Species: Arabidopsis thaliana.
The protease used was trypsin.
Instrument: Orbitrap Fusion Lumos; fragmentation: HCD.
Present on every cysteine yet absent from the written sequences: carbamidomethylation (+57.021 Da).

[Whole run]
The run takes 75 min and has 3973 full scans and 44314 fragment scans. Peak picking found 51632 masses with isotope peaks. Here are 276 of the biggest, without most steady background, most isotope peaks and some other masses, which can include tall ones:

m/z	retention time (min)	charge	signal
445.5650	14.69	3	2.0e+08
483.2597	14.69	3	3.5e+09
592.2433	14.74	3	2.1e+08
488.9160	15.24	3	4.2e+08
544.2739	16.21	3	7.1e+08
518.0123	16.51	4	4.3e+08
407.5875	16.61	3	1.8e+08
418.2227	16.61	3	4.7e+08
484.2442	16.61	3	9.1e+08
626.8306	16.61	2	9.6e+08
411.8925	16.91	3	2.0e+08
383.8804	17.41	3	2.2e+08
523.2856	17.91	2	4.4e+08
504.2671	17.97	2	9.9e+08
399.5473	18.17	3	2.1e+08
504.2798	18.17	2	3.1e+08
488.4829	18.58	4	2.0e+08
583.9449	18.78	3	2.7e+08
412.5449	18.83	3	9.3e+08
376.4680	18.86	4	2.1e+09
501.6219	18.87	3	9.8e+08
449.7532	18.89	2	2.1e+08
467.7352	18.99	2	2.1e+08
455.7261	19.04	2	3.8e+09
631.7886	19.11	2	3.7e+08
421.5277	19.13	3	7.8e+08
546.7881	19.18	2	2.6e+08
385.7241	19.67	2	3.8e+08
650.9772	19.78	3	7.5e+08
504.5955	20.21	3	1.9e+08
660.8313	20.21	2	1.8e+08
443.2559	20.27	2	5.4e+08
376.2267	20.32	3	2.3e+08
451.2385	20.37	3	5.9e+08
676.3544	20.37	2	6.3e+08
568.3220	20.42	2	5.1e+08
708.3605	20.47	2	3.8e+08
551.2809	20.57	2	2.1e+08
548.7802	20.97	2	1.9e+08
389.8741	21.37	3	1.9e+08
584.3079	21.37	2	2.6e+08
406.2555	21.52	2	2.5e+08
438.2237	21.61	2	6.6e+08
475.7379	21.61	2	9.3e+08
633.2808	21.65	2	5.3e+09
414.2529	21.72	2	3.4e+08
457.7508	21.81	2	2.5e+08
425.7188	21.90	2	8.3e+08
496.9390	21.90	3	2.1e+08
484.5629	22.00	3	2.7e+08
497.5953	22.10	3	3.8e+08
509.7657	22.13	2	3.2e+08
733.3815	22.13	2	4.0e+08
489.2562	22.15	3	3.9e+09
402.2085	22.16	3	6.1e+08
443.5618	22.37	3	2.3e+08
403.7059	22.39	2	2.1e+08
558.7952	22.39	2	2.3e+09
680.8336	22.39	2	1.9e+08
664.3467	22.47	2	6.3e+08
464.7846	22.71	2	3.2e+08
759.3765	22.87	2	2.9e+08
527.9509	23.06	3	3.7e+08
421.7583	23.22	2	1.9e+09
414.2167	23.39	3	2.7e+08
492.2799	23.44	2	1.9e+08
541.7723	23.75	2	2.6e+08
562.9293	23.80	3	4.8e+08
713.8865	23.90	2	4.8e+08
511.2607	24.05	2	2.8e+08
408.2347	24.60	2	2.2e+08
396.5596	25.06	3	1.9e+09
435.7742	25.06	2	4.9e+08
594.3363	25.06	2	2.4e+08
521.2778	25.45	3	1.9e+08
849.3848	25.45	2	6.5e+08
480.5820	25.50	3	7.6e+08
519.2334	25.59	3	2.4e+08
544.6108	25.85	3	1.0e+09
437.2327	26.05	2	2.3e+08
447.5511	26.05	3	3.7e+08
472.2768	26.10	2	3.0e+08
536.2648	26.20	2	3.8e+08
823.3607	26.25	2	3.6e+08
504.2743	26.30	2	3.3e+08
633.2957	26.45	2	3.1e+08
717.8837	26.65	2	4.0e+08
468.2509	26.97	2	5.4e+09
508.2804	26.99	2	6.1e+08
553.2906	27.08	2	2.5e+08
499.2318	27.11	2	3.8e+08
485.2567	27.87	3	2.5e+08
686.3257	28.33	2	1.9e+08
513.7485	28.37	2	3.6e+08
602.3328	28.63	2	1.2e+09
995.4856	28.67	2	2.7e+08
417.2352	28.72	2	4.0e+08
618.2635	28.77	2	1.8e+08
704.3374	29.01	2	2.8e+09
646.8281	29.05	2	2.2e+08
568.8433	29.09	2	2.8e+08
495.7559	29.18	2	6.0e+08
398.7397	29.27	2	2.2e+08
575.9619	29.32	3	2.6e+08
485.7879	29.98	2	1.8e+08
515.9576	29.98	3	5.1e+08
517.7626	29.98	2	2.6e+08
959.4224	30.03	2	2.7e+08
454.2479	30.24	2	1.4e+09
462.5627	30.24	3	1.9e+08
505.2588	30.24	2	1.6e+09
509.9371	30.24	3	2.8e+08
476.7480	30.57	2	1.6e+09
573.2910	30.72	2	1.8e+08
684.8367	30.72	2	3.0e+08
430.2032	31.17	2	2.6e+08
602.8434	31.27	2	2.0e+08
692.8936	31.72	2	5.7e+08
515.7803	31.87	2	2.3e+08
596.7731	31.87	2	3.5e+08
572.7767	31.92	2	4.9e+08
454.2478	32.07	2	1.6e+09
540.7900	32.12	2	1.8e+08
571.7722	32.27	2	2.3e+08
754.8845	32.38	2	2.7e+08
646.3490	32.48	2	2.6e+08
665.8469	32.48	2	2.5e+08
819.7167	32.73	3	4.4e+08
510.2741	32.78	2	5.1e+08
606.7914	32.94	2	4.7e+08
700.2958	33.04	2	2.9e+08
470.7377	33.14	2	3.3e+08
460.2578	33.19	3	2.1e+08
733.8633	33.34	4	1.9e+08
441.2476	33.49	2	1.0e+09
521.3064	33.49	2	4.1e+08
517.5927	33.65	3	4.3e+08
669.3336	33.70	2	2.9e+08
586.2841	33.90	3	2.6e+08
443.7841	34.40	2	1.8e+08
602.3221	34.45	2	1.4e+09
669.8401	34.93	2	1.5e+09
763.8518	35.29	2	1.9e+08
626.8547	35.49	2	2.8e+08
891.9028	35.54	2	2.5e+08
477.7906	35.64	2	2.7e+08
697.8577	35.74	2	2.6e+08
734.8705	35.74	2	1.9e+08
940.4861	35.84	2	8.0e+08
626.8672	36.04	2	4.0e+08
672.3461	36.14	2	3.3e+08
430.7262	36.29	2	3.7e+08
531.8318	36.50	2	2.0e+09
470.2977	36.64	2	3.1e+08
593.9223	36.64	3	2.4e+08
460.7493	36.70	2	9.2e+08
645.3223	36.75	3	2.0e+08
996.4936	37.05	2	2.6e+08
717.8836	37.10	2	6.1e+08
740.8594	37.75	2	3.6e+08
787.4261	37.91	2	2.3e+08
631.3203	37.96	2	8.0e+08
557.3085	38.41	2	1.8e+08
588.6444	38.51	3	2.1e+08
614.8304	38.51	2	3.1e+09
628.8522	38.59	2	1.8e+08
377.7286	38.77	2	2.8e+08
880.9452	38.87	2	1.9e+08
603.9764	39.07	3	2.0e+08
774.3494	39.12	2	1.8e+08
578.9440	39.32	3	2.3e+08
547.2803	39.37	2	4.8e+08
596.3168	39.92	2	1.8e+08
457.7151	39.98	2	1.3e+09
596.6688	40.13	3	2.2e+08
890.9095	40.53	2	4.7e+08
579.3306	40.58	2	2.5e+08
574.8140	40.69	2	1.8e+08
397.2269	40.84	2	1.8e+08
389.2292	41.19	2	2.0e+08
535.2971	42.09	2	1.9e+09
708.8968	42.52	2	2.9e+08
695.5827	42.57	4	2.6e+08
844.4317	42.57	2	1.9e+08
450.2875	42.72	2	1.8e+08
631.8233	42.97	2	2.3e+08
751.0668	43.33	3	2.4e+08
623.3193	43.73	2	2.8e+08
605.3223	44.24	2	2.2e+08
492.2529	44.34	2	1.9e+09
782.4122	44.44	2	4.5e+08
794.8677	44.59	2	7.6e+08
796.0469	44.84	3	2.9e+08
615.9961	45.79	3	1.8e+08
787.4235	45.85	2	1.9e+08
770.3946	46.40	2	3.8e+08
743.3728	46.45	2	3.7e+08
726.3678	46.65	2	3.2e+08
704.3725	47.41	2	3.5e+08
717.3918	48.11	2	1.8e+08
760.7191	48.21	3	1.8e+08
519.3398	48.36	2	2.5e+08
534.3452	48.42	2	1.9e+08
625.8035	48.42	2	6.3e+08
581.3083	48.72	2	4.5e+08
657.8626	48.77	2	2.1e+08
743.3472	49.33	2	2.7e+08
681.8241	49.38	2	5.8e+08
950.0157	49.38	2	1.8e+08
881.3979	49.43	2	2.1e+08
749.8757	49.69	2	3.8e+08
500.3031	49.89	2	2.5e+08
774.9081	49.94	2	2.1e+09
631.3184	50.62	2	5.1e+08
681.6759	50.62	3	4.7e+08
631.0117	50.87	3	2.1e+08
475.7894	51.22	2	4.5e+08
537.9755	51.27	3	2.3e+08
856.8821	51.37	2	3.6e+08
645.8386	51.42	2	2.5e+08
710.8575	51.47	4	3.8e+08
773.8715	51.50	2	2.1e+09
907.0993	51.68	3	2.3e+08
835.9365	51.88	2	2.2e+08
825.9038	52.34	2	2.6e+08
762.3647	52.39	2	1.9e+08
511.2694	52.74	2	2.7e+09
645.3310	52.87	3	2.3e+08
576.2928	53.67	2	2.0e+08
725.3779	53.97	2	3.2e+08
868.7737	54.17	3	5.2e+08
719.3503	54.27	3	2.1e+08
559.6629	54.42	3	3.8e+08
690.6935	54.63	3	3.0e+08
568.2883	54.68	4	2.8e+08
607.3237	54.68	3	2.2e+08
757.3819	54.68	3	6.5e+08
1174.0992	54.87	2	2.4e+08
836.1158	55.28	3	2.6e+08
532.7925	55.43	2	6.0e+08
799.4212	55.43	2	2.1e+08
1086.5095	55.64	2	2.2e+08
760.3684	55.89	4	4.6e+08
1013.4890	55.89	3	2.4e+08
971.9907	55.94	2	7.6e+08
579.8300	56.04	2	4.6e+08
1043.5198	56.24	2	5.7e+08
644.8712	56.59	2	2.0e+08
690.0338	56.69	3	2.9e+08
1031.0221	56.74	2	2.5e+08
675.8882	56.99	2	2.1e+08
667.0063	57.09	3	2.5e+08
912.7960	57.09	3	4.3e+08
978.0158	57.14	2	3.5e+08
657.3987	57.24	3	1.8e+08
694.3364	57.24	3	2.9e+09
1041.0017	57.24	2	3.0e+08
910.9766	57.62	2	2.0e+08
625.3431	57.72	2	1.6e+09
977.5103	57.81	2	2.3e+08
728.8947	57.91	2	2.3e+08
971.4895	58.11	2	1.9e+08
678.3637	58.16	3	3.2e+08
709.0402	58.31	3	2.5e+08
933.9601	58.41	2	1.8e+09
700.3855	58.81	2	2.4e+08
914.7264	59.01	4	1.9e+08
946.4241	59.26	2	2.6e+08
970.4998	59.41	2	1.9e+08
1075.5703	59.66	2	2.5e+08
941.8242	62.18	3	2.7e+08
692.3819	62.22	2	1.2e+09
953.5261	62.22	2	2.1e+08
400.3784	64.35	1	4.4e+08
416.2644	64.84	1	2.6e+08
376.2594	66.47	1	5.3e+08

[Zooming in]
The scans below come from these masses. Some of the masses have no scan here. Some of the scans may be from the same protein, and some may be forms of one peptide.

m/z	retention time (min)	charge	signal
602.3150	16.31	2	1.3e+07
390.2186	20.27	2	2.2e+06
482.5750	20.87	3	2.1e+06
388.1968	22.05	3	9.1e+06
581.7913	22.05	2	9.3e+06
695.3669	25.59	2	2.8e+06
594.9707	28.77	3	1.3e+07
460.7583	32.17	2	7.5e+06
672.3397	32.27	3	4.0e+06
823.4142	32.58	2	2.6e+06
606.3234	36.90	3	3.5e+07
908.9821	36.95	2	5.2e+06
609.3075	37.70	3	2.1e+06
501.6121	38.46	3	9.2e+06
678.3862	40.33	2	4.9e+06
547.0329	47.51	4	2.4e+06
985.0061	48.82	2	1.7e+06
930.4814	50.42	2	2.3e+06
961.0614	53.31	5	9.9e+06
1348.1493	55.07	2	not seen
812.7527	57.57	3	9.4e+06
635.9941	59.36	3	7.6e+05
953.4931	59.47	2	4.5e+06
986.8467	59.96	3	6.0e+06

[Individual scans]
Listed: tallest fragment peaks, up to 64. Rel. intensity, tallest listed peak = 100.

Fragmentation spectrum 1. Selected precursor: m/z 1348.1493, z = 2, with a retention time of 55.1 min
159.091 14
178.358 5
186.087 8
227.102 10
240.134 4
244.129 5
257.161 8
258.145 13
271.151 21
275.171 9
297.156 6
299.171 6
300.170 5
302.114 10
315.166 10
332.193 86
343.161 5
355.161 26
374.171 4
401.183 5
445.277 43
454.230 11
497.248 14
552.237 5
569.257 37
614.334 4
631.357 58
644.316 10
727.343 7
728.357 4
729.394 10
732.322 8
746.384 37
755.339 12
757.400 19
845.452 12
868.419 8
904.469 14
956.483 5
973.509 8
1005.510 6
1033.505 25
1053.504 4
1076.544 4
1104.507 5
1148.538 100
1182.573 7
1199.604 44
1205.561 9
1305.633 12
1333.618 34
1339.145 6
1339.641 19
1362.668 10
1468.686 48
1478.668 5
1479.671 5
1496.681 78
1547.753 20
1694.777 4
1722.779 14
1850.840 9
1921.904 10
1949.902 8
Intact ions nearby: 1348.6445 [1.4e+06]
What it could be:
  GGRPEFIFEDGQYPEQVDWIGQK	0.99
Labelled peaks:
159.091 imm. W
186.087 int. GQ
227.102 int. PE
257.161 y2-H2O
258.145 y2-NH3
271.151 b3
275.171 y2
299.171 int. IGQ
300.170 int. WI
302.114 int. DW
315.166 y3-NH3
332.193 y3
343.161 int. QVD
355.161 int. PEQ
374.171 int. PEF
401.183 int. VDW
445.277 y4
454.230 int. PEQV
497.248 b5
569.257 int. PEQVD
614.334 y5-NH3
631.357 y5
644.316 b6
746.384 y6
755.339 int. PEQVDW
757.400 b7
845.452 y7
904.469 b8
956.483 y8-NH3
973.509 y8
1005.510 a9
1033.505 b9
1148.538 b10
1199.604 y10
1205.561 b11
1333.618 b12
1339.145 precursor-H2O^2
1339.641 precursor-NH3^2
1362.668 y11
1468.686 a13
1478.668 b13-H2O
1479.671 b13-H2O M+1
1496.681 b13
1547.753 y13
1694.777 a15
1722.779 b15
1850.840 b16
1921.904 a17
1949.902 b17

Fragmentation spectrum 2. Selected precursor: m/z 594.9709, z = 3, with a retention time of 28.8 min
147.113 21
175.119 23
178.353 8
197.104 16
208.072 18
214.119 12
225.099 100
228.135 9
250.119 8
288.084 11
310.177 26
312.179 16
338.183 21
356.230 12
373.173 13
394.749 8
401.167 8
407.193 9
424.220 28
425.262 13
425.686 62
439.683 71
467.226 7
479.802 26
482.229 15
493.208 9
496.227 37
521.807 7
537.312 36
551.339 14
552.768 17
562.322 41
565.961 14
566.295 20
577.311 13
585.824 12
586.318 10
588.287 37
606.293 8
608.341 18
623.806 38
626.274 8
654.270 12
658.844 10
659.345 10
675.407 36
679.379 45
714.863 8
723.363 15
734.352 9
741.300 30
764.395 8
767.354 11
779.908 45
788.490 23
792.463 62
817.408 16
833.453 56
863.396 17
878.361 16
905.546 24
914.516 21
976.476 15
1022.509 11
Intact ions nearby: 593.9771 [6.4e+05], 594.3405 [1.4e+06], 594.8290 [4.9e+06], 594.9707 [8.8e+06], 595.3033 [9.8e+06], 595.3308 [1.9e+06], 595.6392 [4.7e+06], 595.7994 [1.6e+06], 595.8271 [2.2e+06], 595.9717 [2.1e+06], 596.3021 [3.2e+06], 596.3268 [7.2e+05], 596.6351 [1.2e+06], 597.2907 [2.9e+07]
What it could be:
  SHLENCHLLAAINYK	0.99
Labelled peaks:
147.113 y1
197.104 a2
225.099 b2
228.135 int. IN
310.177 y2
338.183 b3
407.193 y3-NH3
424.220 y3
439.683 b7^2
467.226 b4
496.227 b8^2
521.807 y9^2
552.768 b9^2
565.961 y14^3
566.295 y14^3 M+1
588.287 b10^2
608.341 y5
623.806 b11^2
658.844 y11^2
659.345 y11^2 M+1
679.379 y6
723.363 y12^2
741.300 b6
779.908 y13^2
792.463 y7
878.361 b7
905.546 y8

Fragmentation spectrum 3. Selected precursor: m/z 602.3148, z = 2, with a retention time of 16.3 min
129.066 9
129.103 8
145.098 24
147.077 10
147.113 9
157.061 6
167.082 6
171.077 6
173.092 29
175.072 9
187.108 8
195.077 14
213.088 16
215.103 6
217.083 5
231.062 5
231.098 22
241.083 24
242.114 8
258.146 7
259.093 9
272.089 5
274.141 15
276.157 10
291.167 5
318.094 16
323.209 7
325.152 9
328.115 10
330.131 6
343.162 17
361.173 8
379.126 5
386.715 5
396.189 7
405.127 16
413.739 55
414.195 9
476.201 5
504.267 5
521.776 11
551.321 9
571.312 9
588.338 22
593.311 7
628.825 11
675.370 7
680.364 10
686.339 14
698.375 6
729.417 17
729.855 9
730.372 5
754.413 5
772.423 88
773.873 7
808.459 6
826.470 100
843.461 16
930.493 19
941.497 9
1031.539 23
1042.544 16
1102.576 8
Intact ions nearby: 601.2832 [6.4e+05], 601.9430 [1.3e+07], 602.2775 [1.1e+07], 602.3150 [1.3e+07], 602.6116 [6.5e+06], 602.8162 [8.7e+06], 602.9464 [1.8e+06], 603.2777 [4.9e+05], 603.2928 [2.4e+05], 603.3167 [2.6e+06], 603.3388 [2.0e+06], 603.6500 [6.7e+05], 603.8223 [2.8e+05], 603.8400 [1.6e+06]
What it could be:
  TATDINEAQLK	0.99
Labelled peaks:
129.103 y1-H2O
145.098 a2
147.113 y1
173.092 b2
274.141 b3
571.312 y5-NH3
588.338 y5
593.311 precursor-H2O^2
930.493 y8
1031.539 y9
1102.576 y10

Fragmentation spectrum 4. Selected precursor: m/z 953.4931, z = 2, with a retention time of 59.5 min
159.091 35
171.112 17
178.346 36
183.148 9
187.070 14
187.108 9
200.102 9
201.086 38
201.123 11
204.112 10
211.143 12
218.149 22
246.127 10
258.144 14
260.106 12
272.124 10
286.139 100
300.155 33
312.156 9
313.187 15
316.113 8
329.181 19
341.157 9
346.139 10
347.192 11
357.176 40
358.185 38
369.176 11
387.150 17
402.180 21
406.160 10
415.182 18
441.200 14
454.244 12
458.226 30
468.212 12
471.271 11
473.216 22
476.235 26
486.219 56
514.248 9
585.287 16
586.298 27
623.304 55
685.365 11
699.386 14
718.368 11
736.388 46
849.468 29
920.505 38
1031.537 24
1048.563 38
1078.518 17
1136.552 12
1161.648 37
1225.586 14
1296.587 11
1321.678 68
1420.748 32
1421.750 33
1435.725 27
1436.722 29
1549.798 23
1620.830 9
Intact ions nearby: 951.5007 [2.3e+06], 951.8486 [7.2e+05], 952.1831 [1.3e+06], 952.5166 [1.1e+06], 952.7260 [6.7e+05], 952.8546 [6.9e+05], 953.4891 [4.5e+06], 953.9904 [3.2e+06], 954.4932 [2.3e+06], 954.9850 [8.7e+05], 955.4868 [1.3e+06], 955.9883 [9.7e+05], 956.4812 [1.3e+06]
What it could be:
  ADVAEVCIQALLFEEAK	0.90
Labelled peaks:
171.112 int. VA
187.070 b2
200.102 int. QA
201.086 int. AE
201.123 y2-NH3
218.149 y2
258.144 a3
260.106 int. VC
286.139 b3
300.155 int. VAE
313.187 int. IQA
329.181 y3-H2O
347.192 y3
357.176 b4
402.180 int. CIQ
406.160 int. FEE
415.182 int. DVAE
458.226 y4-H2O
468.212 b5-H2O
473.216 int. CIQA
476.235 y4
486.219 b5
585.287 b6
623.304 y5
718.368 y6-H2O
736.388 y6
849.468 y7
920.505 y8
1031.537 y9-NH3
1048.563 y9
1161.648 y10
1321.678 y11
1420.748 y12
1421.750 y12 M+1
1549.798 y13
1620.830 y14

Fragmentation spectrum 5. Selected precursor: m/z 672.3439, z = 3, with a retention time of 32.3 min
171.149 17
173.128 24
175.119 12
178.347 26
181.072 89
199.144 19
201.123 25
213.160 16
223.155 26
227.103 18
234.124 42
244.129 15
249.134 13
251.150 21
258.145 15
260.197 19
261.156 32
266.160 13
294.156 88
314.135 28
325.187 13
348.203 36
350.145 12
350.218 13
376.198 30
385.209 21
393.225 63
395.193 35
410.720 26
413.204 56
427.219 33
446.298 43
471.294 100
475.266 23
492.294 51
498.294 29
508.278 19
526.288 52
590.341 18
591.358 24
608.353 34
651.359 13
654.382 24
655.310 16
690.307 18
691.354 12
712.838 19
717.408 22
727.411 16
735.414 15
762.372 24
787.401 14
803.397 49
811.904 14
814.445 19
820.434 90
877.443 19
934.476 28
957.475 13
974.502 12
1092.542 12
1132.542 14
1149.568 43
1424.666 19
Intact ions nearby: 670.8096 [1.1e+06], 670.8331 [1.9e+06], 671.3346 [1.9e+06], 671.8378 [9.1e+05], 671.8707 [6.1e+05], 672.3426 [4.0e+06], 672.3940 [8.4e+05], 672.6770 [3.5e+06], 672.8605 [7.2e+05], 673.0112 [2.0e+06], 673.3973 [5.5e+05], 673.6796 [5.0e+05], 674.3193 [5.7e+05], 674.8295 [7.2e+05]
What it could be:
  [+43.0058]-HIVVVGSMGGTNPDHPLNK	0.90
Labelled peaks:
171.149 int. VV-CO
181.072 b1
199.144 int. VV
213.160 int. IV
244.129 y2-NH3
261.156 y2
266.160 a2
294.156 b2
325.187 int. PLN
348.203 int. HPL
350.145 int. PDH
393.225 b3
410.720 y7^2
471.294 y4
492.294 b4
591.358 b5
608.353 y5
712.838 y14^2
717.408 b7-H2O
735.414 b7
762.372 y15^2
811.904 y16^2
820.434 y7
934.476 y8
1092.542 y10
1132.542 y11-NH3
1149.568 y11
1424.666 y14

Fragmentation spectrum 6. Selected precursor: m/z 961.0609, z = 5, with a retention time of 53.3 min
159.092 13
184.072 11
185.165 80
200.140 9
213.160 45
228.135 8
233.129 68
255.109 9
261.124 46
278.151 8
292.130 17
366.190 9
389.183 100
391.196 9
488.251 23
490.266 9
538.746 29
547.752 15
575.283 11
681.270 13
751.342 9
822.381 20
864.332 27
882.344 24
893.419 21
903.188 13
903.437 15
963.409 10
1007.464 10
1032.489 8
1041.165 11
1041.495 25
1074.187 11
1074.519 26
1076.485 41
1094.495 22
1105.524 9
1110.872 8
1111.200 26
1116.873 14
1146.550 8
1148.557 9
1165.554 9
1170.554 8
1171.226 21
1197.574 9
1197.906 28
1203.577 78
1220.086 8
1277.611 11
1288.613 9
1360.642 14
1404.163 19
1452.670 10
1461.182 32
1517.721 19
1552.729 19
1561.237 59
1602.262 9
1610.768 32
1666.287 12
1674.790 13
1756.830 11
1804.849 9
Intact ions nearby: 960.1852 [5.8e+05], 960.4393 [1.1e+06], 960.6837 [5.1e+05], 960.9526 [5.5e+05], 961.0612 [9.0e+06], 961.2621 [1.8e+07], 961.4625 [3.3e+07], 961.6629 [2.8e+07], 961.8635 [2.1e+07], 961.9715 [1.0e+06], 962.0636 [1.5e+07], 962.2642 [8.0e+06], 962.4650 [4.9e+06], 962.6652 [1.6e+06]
What it could be: none found

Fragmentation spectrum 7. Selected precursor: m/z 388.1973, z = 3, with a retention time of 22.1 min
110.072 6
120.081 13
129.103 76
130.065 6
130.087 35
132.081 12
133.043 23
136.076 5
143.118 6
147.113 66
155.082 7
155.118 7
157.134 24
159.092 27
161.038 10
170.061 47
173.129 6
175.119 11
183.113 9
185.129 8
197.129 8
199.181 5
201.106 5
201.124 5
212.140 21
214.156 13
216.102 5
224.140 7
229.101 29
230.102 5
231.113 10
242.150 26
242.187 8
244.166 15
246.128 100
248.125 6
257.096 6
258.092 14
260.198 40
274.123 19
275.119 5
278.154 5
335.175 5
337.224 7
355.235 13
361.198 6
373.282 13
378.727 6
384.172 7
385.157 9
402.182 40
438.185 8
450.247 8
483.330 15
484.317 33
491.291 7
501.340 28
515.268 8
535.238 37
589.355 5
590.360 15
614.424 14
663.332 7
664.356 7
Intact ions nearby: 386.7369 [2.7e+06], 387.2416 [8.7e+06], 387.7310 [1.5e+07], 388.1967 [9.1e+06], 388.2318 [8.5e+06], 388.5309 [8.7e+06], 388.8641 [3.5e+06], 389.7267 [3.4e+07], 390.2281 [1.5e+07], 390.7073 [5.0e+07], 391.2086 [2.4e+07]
What it could be:
  WEALKPCMK	0.99
Labelled peaks:
129.103 y1-H2O
130.087 y1-NH3
133.043 imm. C(cam)
147.113 y1
159.092 imm. W
278.154 y2
438.185 y3
535.238 y4
663.332 y5
Probably co-isolated: CLAGLLK, charge 2, m/z 387.73; its peaks: y2 260.198, b2 274.123, y3 373.282, b4 402.182, y5 501.340, b5 515.268, y6 614.424

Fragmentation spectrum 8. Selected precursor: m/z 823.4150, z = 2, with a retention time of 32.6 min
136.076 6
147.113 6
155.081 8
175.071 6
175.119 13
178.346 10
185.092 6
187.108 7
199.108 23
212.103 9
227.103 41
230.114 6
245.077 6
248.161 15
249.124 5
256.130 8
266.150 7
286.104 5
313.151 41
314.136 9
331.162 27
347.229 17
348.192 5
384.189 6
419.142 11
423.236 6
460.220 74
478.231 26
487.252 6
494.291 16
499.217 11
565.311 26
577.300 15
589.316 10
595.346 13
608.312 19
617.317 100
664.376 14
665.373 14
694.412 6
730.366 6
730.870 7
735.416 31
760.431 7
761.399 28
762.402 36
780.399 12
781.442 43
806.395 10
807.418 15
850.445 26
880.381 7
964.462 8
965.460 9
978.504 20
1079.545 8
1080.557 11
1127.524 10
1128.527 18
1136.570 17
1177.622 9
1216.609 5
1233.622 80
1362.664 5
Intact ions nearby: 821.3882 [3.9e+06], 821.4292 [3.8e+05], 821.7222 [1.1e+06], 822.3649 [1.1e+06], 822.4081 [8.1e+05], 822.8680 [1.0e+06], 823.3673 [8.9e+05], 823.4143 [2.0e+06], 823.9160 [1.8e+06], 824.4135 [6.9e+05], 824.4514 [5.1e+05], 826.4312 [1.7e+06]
What it could be:
  VSPEPGTQDAVAATFR	0.99
Labelled peaks:
175.119 y1
187.108 b2
256.130 int. PGT
266.150 b3-H2O
314.136 int. SPE
384.189 int. PGTQ
423.236 y3
499.217 int. PGTQD
565.311 y5
608.312 y12-H2O^2
617.317 y12^2
664.376 y6
730.366 y14^2
730.870 y14^2 M+1
735.416 y7
850.445 y8
978.504 y9
1079.545 y10
1080.557 y10 M+1
1136.570 y11
1216.609 y12-NH3
1233.622 y12
1362.664 y13

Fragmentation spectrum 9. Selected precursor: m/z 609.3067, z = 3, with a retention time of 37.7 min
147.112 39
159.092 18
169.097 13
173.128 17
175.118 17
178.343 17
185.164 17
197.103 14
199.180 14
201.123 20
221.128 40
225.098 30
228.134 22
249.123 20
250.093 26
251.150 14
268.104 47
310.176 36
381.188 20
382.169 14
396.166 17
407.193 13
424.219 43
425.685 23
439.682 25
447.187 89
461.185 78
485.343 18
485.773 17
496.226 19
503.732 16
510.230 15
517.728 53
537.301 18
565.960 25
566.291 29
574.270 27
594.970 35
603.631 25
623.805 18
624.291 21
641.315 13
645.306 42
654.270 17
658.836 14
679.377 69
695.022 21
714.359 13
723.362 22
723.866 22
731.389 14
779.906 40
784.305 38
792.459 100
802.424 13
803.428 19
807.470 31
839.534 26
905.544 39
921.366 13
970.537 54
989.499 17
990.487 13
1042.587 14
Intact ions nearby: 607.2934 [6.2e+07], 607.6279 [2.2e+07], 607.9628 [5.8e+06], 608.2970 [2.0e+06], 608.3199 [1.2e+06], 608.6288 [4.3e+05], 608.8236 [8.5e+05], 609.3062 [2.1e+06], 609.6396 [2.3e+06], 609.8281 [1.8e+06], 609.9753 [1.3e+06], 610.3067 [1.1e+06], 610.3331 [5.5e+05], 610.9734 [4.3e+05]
Compared with scan 2, the neutral mass is about 43.01 Da heavier. The peaks in common include scan 2's y3, y6, y7, y8, y11^2, y12^2, y13^2 and y14^3. Shifted by that mass: scan 2's b2 to 268.104, b3 to 381.188, b4 to 510.230, b6 to 784.305, b7 to 921.366.
What it could be:
  [+43.0058]-SHLENCHLLAAINYK	0.85
Labelled peaks:
147.112 y1
228.134 int. IN
250.093 b2-H2O
251.150 int. HL
268.104 b2
310.176 y2
381.188 b3
407.193 y3-NH3
424.219 y3
461.185 b7^2
510.230 b4
517.728 b8^2
537.301 y4
565.960 y14^3
566.291 y14^3 M+1
574.270 b9^2
603.631 precursor-NH3^3
645.306 b11^2
658.836 y11^2
679.377 y6
714.359 y12-H2O^2
723.362 y12^2
723.866 y12^2 M+1
779.906 y13^2
784.305 b6
792.459 y7
905.544 y8
921.366 b7

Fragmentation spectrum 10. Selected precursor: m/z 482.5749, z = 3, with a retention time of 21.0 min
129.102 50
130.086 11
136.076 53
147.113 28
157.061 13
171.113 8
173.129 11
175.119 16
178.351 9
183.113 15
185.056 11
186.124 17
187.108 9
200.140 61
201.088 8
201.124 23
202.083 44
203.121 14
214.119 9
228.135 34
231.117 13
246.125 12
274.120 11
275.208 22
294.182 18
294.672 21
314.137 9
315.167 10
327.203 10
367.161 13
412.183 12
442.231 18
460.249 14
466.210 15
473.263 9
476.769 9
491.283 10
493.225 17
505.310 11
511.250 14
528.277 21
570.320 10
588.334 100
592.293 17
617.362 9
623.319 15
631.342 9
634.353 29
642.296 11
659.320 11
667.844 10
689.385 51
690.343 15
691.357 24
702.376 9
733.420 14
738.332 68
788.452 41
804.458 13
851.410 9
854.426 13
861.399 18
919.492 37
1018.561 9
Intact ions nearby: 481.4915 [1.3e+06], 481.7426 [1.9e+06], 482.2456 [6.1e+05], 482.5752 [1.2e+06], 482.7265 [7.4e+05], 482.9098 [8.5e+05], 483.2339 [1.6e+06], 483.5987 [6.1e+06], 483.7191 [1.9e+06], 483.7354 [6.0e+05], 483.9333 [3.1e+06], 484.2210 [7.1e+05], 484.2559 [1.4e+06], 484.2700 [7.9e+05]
What it could be:
  KGCFVYSDQTLK	0.99
Labelled peaks:
129.102 y1-H2O
130.086 y1-NH3
136.076 imm. Y
147.113 y1
186.124 b2
493.225 b4
592.293 b5
691.357 y6
738.332 b6-NH3
854.426 y7
Probably co-isolated: AKDEQAAEEFAVETTKR, charge 4, m/z 481.49; its peaks: y1 175.119, b2 200.140, b3 315.167, y4 505.310, y5 634.353, y6 733.420, y7 804.458

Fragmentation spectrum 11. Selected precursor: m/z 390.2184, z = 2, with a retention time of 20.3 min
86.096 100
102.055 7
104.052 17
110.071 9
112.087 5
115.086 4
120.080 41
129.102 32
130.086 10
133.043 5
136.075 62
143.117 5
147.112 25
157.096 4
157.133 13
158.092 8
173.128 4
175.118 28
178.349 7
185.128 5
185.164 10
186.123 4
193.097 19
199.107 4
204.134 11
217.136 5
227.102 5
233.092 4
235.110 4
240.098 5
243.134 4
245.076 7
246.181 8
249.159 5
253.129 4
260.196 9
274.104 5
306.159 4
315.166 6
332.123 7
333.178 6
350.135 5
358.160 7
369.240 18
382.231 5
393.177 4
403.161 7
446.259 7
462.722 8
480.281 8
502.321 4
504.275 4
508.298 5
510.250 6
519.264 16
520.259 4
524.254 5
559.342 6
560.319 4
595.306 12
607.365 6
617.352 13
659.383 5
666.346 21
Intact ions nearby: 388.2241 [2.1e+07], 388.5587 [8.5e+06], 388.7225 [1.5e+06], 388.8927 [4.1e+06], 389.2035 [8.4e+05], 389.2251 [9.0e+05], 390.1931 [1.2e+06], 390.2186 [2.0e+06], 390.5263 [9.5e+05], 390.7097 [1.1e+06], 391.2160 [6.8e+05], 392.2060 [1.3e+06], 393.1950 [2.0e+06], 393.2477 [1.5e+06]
What it could be:
  IADSFVK	0.98
Labelled peaks:
86.096 imm. L/I
120.080 imm. F
129.102 y1-H2O
130.086 y1-NH3
147.112 y1
157.133 a2
185.128 b2
246.181 y2
274.104 int. ADS
332.123 int. DSF-H2O
350.135 int. DSF
480.281 y4
595.306 y5
666.346 y6

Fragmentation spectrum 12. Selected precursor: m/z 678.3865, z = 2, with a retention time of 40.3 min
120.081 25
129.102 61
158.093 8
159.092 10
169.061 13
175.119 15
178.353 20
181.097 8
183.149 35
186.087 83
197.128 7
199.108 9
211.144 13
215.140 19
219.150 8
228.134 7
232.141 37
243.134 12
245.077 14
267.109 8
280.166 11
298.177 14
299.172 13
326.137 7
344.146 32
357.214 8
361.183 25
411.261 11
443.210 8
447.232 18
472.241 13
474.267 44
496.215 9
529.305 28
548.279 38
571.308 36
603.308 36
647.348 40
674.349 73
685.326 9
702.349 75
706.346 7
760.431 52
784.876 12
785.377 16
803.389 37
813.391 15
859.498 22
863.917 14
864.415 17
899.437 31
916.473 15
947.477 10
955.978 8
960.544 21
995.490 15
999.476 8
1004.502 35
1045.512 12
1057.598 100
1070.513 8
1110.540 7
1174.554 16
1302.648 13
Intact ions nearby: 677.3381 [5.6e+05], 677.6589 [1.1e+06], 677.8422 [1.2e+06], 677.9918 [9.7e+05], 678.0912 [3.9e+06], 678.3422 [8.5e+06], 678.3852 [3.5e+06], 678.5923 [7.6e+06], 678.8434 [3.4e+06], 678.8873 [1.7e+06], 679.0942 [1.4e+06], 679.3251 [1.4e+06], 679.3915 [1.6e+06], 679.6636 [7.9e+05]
What it could be:
  ANLPTVLVTGASGR	0.99
Labelled peaks:
158.093 a2
169.061 b2-NH3
175.119 y1
186.087 b2
232.141 y2
280.166 int. PTV-H2O
298.177 int. PTV
299.172 b3
411.261 int. LPTV
447.232 y5
529.305 y11^2
548.279 y6
647.348 y7
760.431 y8
859.498 y9
960.544 y10
1057.598 y11

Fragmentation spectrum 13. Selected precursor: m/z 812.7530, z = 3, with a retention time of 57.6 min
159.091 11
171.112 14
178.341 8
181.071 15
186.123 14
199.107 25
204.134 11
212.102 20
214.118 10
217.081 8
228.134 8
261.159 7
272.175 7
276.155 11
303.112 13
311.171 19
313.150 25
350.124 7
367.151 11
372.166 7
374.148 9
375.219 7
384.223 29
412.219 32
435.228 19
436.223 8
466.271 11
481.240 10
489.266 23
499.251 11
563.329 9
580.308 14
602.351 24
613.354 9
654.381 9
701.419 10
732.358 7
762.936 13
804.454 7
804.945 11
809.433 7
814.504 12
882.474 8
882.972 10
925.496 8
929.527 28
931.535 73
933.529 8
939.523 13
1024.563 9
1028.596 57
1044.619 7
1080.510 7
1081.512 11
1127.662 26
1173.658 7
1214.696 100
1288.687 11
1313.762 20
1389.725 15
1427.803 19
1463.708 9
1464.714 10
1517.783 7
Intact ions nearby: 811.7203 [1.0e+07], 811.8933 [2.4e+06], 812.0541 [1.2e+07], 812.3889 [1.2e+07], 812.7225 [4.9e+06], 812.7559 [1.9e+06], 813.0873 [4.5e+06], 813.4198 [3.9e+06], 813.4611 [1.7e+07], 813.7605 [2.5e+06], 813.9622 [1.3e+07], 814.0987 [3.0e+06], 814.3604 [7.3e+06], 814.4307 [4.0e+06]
What it could be:
  GMNAWLFVQTDEIPSAIKPYR	0.99
Labelled peaks:
159.091 imm. W
303.112 b3
372.166 int. NAW
374.148 b4
466.271 y8^2
563.329 y4
882.474 y15^2
882.972 y15^2 M+1
931.535 y8
1044.619 y9
1173.658 y10
1288.687 y11
1389.725 y12
1517.783 y13

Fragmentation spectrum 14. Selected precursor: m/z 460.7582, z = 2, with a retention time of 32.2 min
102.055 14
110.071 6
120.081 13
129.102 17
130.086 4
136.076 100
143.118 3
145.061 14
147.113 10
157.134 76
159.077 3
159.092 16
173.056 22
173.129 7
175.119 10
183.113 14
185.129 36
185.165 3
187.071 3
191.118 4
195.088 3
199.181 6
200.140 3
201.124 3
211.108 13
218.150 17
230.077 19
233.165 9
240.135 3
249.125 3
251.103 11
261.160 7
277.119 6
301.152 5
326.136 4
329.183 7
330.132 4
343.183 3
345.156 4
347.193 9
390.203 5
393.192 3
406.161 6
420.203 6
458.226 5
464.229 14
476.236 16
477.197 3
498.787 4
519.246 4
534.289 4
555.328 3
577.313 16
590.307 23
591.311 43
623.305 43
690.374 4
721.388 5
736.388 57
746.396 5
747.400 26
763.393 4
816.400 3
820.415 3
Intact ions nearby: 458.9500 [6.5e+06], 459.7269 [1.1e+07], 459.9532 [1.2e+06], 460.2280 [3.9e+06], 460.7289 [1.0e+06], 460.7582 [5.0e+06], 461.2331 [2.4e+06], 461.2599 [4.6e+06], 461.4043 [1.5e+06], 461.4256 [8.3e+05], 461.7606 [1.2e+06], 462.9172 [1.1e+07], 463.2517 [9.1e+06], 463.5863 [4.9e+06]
Relative to scan 4, the neutral mass is about 985.47 Da lighter. The peaks in common include that scan's y2, y3, y4, y5 and y6.
What it could be:
  ALLFEEAK	0.99
Labelled peaks:
102.055 imm. E
120.081 imm. F
129.102 y1-H2O
130.086 y1-NH3
147.113 y1
157.134 a2
185.129 b2
200.140 y2-H2O
201.124 y2-NH3
218.150 y2
329.183 y3-H2O
330.132 int. EEA
347.193 y3
390.203 int. LFE
406.161 int. FEE
458.226 y4-H2O
476.236 y4
477.197 int. FEEA
519.246 int. LFEE
623.305 y5
736.388 y6

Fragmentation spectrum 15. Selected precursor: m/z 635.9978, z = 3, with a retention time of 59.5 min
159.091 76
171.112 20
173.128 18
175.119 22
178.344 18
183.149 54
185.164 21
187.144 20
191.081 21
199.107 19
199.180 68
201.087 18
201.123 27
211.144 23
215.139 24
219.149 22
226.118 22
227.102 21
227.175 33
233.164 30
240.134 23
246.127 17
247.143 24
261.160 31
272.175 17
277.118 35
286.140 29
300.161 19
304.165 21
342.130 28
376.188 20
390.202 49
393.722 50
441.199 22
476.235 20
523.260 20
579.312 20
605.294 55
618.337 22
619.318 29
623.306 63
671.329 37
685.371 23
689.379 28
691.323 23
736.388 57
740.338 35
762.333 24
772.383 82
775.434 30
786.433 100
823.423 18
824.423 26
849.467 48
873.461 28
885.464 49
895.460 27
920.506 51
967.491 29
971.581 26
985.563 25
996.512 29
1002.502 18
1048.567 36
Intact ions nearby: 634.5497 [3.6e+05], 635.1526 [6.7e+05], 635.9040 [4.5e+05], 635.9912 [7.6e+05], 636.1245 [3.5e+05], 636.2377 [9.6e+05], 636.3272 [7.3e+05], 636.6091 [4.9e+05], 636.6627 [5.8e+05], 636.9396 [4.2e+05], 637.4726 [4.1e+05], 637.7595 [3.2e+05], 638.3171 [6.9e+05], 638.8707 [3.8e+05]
The same neutral mass as scan 4, in a different charge state and at about the same time. Recurring here: scan 4's b3, y4, y5, y6, y7, y8 and y9.
What it could be:
  ADVAEVCIQALLFEEAK	0.90
Labelled peaks:
201.123 y2-NH3
286.140 b3
476.235 y4
605.294 y5-H2O
623.306 y5
736.388 y6
849.467 y7
920.506 y8
1048.567 y9

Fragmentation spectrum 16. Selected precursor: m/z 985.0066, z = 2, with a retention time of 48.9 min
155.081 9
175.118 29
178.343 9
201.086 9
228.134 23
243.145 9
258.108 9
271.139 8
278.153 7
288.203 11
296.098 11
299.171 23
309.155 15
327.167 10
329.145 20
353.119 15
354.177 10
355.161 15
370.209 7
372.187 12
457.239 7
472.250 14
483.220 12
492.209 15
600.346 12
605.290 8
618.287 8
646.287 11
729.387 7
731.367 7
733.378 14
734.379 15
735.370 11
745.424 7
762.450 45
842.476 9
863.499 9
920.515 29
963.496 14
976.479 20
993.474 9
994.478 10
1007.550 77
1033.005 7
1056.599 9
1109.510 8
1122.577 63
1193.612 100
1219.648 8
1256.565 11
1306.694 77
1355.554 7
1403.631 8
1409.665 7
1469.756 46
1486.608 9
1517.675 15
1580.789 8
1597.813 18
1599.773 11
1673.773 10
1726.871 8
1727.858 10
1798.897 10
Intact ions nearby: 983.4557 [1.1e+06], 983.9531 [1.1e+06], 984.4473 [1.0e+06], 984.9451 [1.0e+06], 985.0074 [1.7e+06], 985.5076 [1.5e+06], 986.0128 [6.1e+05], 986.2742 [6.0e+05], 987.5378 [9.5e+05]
What it could be:
  [+43.0058]-KAEQYLADSGTPYTIIR	0.60
  K[+43.0058]AEQYLADSGTPYTIIR	0.30
These differ only in where the modification sits.
Labelled peaks under the best match:
175.118 y1
201.086 int. AE
243.145 b2
258.108 int. EQ
288.203 y2
329.145 int. AEQ
354.177 b3-H2O
355.161 b3-NH3
372.187 b3
483.220 b4-NH3
492.209 int. AEQY
646.287 b5-NH3
745.424 y6-NH3
762.450 y6
863.499 y7
920.515 y8
1007.550 y9
1122.577 y10
1193.612 y11
1306.694 y12
1469.756 y13
1580.789 y14-NH3
1597.813 y14
1726.871 y15

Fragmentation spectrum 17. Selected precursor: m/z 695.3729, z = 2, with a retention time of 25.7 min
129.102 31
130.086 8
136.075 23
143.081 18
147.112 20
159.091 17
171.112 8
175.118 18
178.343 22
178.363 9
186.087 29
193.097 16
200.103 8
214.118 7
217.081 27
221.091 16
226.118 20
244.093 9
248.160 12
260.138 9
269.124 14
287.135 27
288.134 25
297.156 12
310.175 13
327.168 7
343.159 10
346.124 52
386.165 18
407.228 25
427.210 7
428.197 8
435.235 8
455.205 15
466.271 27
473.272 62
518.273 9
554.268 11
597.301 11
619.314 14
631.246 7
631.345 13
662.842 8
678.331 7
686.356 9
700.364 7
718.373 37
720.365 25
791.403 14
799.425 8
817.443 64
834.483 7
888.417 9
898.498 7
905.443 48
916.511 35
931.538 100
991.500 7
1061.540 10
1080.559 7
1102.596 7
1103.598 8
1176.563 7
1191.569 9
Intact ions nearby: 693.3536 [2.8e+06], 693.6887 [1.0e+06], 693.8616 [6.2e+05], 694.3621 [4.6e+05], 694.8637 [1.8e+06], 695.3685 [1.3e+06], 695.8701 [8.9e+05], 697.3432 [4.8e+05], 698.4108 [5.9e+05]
What it could be:
  TDEIPSAIKPYR	0.99
Labelled peaks:
136.075 imm. Y
175.118 y1
217.081 b2
346.124 b3
435.235 y3
466.271 y8^2
518.273 b10-NH3^2
834.483 y7
931.538 y8

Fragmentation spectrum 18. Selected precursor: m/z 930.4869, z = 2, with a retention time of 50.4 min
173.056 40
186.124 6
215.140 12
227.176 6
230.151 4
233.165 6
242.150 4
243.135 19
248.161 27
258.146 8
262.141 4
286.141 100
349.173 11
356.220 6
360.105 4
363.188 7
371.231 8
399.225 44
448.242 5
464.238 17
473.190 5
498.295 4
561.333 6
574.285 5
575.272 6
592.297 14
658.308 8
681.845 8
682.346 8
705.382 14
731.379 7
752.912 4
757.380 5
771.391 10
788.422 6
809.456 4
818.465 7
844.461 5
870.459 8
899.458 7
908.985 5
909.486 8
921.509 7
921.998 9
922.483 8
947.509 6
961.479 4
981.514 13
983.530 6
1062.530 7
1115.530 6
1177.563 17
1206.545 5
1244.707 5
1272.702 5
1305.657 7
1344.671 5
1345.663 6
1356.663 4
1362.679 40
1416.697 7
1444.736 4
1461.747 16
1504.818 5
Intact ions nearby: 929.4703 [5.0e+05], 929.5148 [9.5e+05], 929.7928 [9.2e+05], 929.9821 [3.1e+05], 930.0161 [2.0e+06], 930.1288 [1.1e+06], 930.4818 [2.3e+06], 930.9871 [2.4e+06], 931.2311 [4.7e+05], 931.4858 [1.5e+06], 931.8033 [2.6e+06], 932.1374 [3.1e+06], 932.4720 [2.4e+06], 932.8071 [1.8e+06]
What it could be:
  [+43.0058]-ELLVGKDDELLQTDTK	0.90
Labelled peaks:
173.056 b1
186.124 int. GK
215.140 int. EL-CO
227.176 int. LL
230.151 y2-H2O
242.150 int. LQ
243.135 int. EL
248.161 y2
258.146 a2
286.141 b2
356.220 int. ELL
360.105 int. DDE
363.188 y3
371.231 a3
399.225 b3
464.238 y4
473.190 int. DDEL
498.295 b4
574.285 y5-H2O
575.272 y5-NH3
592.297 y5
681.845 y12^2
682.346 y12^2 M+1
705.382 y6
731.379 y13^2
818.465 y7
844.461 y15^2
947.509 y8
1062.530 y9
1177.563 y10
1305.657 y11
1344.671 y12-H2O
1345.663 y12-NH3
1362.679 y12
1461.747 y13

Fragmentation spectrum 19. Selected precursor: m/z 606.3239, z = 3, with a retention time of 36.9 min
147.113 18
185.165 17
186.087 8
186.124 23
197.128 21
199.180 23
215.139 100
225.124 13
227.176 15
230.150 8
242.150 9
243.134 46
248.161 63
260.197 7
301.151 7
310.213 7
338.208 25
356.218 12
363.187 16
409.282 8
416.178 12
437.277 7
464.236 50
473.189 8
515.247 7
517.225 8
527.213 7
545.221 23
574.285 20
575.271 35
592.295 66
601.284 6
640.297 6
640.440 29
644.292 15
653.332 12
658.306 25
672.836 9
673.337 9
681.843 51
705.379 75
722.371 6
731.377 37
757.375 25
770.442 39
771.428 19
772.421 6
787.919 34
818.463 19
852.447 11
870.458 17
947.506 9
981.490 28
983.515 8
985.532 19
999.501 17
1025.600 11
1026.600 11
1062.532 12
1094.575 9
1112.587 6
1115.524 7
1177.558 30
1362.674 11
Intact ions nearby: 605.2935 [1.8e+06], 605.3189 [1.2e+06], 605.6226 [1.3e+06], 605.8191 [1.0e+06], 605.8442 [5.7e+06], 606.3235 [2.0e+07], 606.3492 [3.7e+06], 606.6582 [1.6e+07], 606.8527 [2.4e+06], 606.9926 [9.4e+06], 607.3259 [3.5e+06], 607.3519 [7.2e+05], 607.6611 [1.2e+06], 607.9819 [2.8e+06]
Relative to scan 18, this peptide measures about 43.01 Da lighter. Shared peaks include scan 18's y6, y7, y8, y9, y10, y12, y12^2 and y13^2. Shifted by that mass: that scan's b2 to 243.134, b3 to 356.218.
What it could be:
  ELLVGKDDELLQTDTK	0.99
Labelled peaks:
147.113 y1
186.124 int. GK
199.180 int. LL-CO
215.139 a2
225.124 b2-H2O
227.176 int. LL
230.150 y2-H2O
242.150 int. LQ
243.134 b2
248.161 y2
301.151 int. GKD
338.208 b3-H2O
356.218 b3
363.187 y3
416.178 int. GKDD
437.277 b4-H2O
464.236 y4
473.189 int. DDEL
574.285 y5-H2O
575.271 y5-NH3
592.295 y5
653.332 y11^2
672.836 y12-H2O^2
673.337 y12-H2O^2 M+1
681.843 y12^2
705.379 y6
722.371 y13-H2O^2
731.377 y13^2
787.919 y14^2
818.463 y7
852.447 b8-H2O
870.458 b8
947.506 y8
981.490 b9-H2O
999.501 b9
1062.532 y9
1094.575 b10-H2O
1112.587 b10
1177.558 y10
1362.674 y12

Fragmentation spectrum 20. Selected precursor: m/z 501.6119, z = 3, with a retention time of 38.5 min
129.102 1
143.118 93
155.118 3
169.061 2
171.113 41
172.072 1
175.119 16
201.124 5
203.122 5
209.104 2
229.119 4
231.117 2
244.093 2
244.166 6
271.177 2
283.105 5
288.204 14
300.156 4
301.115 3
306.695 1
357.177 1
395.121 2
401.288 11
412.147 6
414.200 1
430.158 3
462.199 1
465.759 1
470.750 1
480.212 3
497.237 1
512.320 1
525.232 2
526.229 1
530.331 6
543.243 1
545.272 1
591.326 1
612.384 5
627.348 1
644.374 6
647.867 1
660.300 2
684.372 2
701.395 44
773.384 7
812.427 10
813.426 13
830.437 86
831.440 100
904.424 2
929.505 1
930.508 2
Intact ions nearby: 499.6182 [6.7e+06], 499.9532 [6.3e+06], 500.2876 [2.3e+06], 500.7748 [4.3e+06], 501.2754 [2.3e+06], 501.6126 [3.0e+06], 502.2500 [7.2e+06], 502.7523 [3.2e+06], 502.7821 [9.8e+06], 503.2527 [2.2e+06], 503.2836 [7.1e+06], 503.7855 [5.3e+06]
What it could be:
  AHLFDLGHPLLNR	0.85
Labelled peaks:
175.119 y1
209.104 b2
306.695 y5^2
591.326 y10^2
612.384 y5
647.867 y11^2
Probably co-isolated: VMLDWDPK, charge 2, m/z 502.25; its peaks: b2 231.117, y2 244.166, y4 545.272, y5 660.300, y6 773.384, y7 904.424

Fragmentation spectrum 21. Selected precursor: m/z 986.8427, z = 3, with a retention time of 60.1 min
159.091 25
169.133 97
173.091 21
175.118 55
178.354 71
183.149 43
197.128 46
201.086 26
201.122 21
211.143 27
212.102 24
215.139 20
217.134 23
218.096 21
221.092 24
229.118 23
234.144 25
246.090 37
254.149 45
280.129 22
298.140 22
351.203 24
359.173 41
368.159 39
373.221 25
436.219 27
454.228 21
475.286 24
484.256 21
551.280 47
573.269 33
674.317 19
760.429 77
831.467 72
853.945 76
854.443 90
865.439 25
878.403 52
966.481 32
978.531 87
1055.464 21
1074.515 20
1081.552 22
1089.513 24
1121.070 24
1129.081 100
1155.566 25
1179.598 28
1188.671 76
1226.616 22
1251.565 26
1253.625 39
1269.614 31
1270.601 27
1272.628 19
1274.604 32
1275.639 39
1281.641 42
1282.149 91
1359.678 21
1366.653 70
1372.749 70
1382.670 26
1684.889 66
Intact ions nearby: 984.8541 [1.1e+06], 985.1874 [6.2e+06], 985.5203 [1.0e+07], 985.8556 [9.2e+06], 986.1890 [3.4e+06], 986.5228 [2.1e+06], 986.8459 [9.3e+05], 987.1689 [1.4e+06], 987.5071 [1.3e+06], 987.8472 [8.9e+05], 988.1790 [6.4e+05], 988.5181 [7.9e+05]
What it could be: unassigned

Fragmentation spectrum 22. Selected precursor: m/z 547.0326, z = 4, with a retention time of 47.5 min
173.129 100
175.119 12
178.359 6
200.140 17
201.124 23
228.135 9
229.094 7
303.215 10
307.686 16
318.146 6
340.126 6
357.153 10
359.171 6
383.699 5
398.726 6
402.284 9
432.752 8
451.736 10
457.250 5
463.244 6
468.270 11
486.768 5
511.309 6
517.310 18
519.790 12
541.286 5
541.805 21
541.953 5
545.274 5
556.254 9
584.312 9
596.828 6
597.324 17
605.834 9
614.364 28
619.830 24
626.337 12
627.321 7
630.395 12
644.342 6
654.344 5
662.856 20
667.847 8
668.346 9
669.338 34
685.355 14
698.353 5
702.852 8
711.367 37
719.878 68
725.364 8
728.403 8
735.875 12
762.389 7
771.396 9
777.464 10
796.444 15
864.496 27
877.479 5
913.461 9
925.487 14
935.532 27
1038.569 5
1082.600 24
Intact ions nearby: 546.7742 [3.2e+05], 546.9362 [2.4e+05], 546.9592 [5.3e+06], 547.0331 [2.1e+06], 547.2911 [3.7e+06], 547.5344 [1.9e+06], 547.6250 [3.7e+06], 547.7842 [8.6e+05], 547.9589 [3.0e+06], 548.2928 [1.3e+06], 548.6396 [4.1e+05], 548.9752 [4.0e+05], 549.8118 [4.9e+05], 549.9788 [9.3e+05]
What it could be:
  NLGPYVATMAEIEGLDAHKR	0.99
Labelled peaks:
175.119 y1
200.140 a2
228.135 b2
303.215 y2
318.146 int. GPY
398.726 y7^2
463.244 y8^2
511.309 y4
519.790 y9^2
545.274 b5
584.312 y10^2
619.830 y11^2
626.337 y5
627.321 b6-NH3
644.342 b6
685.355 y12^2
698.353 b7-NH3
735.875 y13^2
762.389 y14-H2O^2
771.396 y14^2
796.444 y7
925.487 y8
1038.569 y9
Probably co-isolated: SLNNQFASFIDKVR, charge 3, m/z 546.96; its peaks: b2 201.124, y3 402.284, y4 517.310, y5 630.395, y6 777.464, y7 864.496, y8 935.532, y9 1082.600

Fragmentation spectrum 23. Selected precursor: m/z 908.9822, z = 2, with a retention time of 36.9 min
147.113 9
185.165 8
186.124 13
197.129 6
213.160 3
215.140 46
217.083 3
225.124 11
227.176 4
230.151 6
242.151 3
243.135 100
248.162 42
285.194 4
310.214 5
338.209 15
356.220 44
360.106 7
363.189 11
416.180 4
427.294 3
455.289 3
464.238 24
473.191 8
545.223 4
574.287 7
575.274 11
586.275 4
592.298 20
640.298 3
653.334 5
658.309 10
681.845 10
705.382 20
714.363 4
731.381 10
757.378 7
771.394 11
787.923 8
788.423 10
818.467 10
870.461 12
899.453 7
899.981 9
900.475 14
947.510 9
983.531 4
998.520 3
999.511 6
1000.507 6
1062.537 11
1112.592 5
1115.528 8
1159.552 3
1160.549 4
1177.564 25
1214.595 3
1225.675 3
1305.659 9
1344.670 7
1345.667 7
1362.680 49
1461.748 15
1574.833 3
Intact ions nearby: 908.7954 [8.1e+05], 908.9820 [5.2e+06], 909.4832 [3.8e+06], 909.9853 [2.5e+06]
The same neutral mass as scan 19, in a different charge state and at about the same time. The peaks in common include scan 19's y8, y9, y10, y11^2, y12, y12^2, y13^2 and y14^2.
What it could be:
  ELLVGKDDELLQTDTK	0.99
Labelled peaks:
147.113 y1
185.165 int. LV-CO
186.124 int. GK
213.160 int. LV
215.140 a2
217.083 int. TD
225.124 b2-H2O
227.176 int. LL
230.151 y2-H2O
242.151 int. LQ
243.135 b2
248.162 y2
285.194 int. VGK
338.209 b3-H2O
356.220 b3
360.106 int. DDE
363.189 y3
416.180 int. GKDD
427.294 a4
455.289 b4
464.238 y4
473.191 int. DDEL
574.287 y5-H2O
575.274 y5-NH3
592.298 y5
653.334 y11^2
681.845 y12^2
705.382 y6
731.381 y13^2
787.923 y14^2
788.423 y14^2 M+1
818.467 y7
870.461 b8
899.981 precursor-H2O^2
900.475 precursor-NH3^2
947.510 y8
999.511 b9
1000.507 b9 M+1
1062.537 y9
1112.592 b10
1159.552 y10-H2O
1160.549 y10-NH3
1177.564 y10
1225.675 b11
1305.659 y11
1344.670 y12-H2O
1345.667 y12-NH3
1362.680 y12
1461.748 y13
1574.833 y14

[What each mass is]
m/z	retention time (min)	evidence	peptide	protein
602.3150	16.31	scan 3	TATDINEAQLK	S-adenosyl-L-methionine-dependent methyltransferases superfamily protein (F4I0B5)
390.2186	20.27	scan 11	IADSFVK	OEP162
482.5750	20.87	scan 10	KGCFVYSDQTLK	Proline-tRNA ligase (DUF1680) (Q9LXU4)
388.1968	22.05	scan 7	WEALKPCMK	RPL10
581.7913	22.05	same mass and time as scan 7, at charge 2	WEALKPCMK	RPL10
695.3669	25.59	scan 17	TDEIPSAIKPYR	RPL10
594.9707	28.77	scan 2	SHLENCHLLAAINYK	RPL10
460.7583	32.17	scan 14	ALLFEEAK	At5g02240
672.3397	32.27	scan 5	[+43.0058]-HIVVVGSMGGTNPDHPLNK	At5g02240
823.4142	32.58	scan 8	VSPEPGTQDAVAATFR	Proline-tRNA ligase (DUF1680) (Q9LXU4)
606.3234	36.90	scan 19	ELLVGKDDELLQTDTK	At5g02240
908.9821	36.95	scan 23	ELLVGKDDELLQTDTK	At5g02240
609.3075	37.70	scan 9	[+43.0058]-SHLENCHLLAAINYK	RPL10
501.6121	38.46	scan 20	AHLFDLGHPLLNR	OEP162
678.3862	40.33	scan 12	ANLPTVLVTGASGR	At5g02240
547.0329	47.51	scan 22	NLGPYVATMAEIEGLDAHKR	HISN8
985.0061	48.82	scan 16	[+43.0058]-KAEQYLADSGTPYTIIR (site uncertain)	At5g02240
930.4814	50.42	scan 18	[+43.0058]-ELLVGKDDELLQTDTK	At5g02240
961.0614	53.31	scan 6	unknown	-
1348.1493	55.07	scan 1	GGRPEFIFEDGQYPEQVDWIGQK	At5g02240
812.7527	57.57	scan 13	GMNAWLFVQTDEIPSAIKPYR	RPL10
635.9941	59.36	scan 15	ADVAEVCIQALLFEEAK	At5g02240
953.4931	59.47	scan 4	ADVAEVCIQALLFEEAK	At5g02240
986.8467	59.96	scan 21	unknown	-

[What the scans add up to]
- Scans 1, 4, 5, 12, 14, 15, 16, 18, 19 and 23: 7 peptides of Uncharacterized protein At5g02240 (At5g02240, Q94EG6). These scans cover residues 2-15, 92-114, 127-145, 157-173, 186-201 and 206-222 of its 253 residues.
- Scans 2, 7, 9, 13 and 17: 4 peptides of Large ribosomal subunit protein uL10c (RPL10, Q9FY50). These scans cover residues 57-71 and 108-137 of its 220 residues.
- Scans 8 and 10: 2 peptides of Proline-tRNA ligase (DUF1680) (At5g12950, Q9LXU4). These scans cover residues 690-705 and 782-793 of its 861 residues.
- Scans 11 and 20: 2 peptides of Outer envelope pore protein 16-2, chloroplastic (OEP162, Q0WMZ5). These scans cover residues 19-38 of its 178 residues.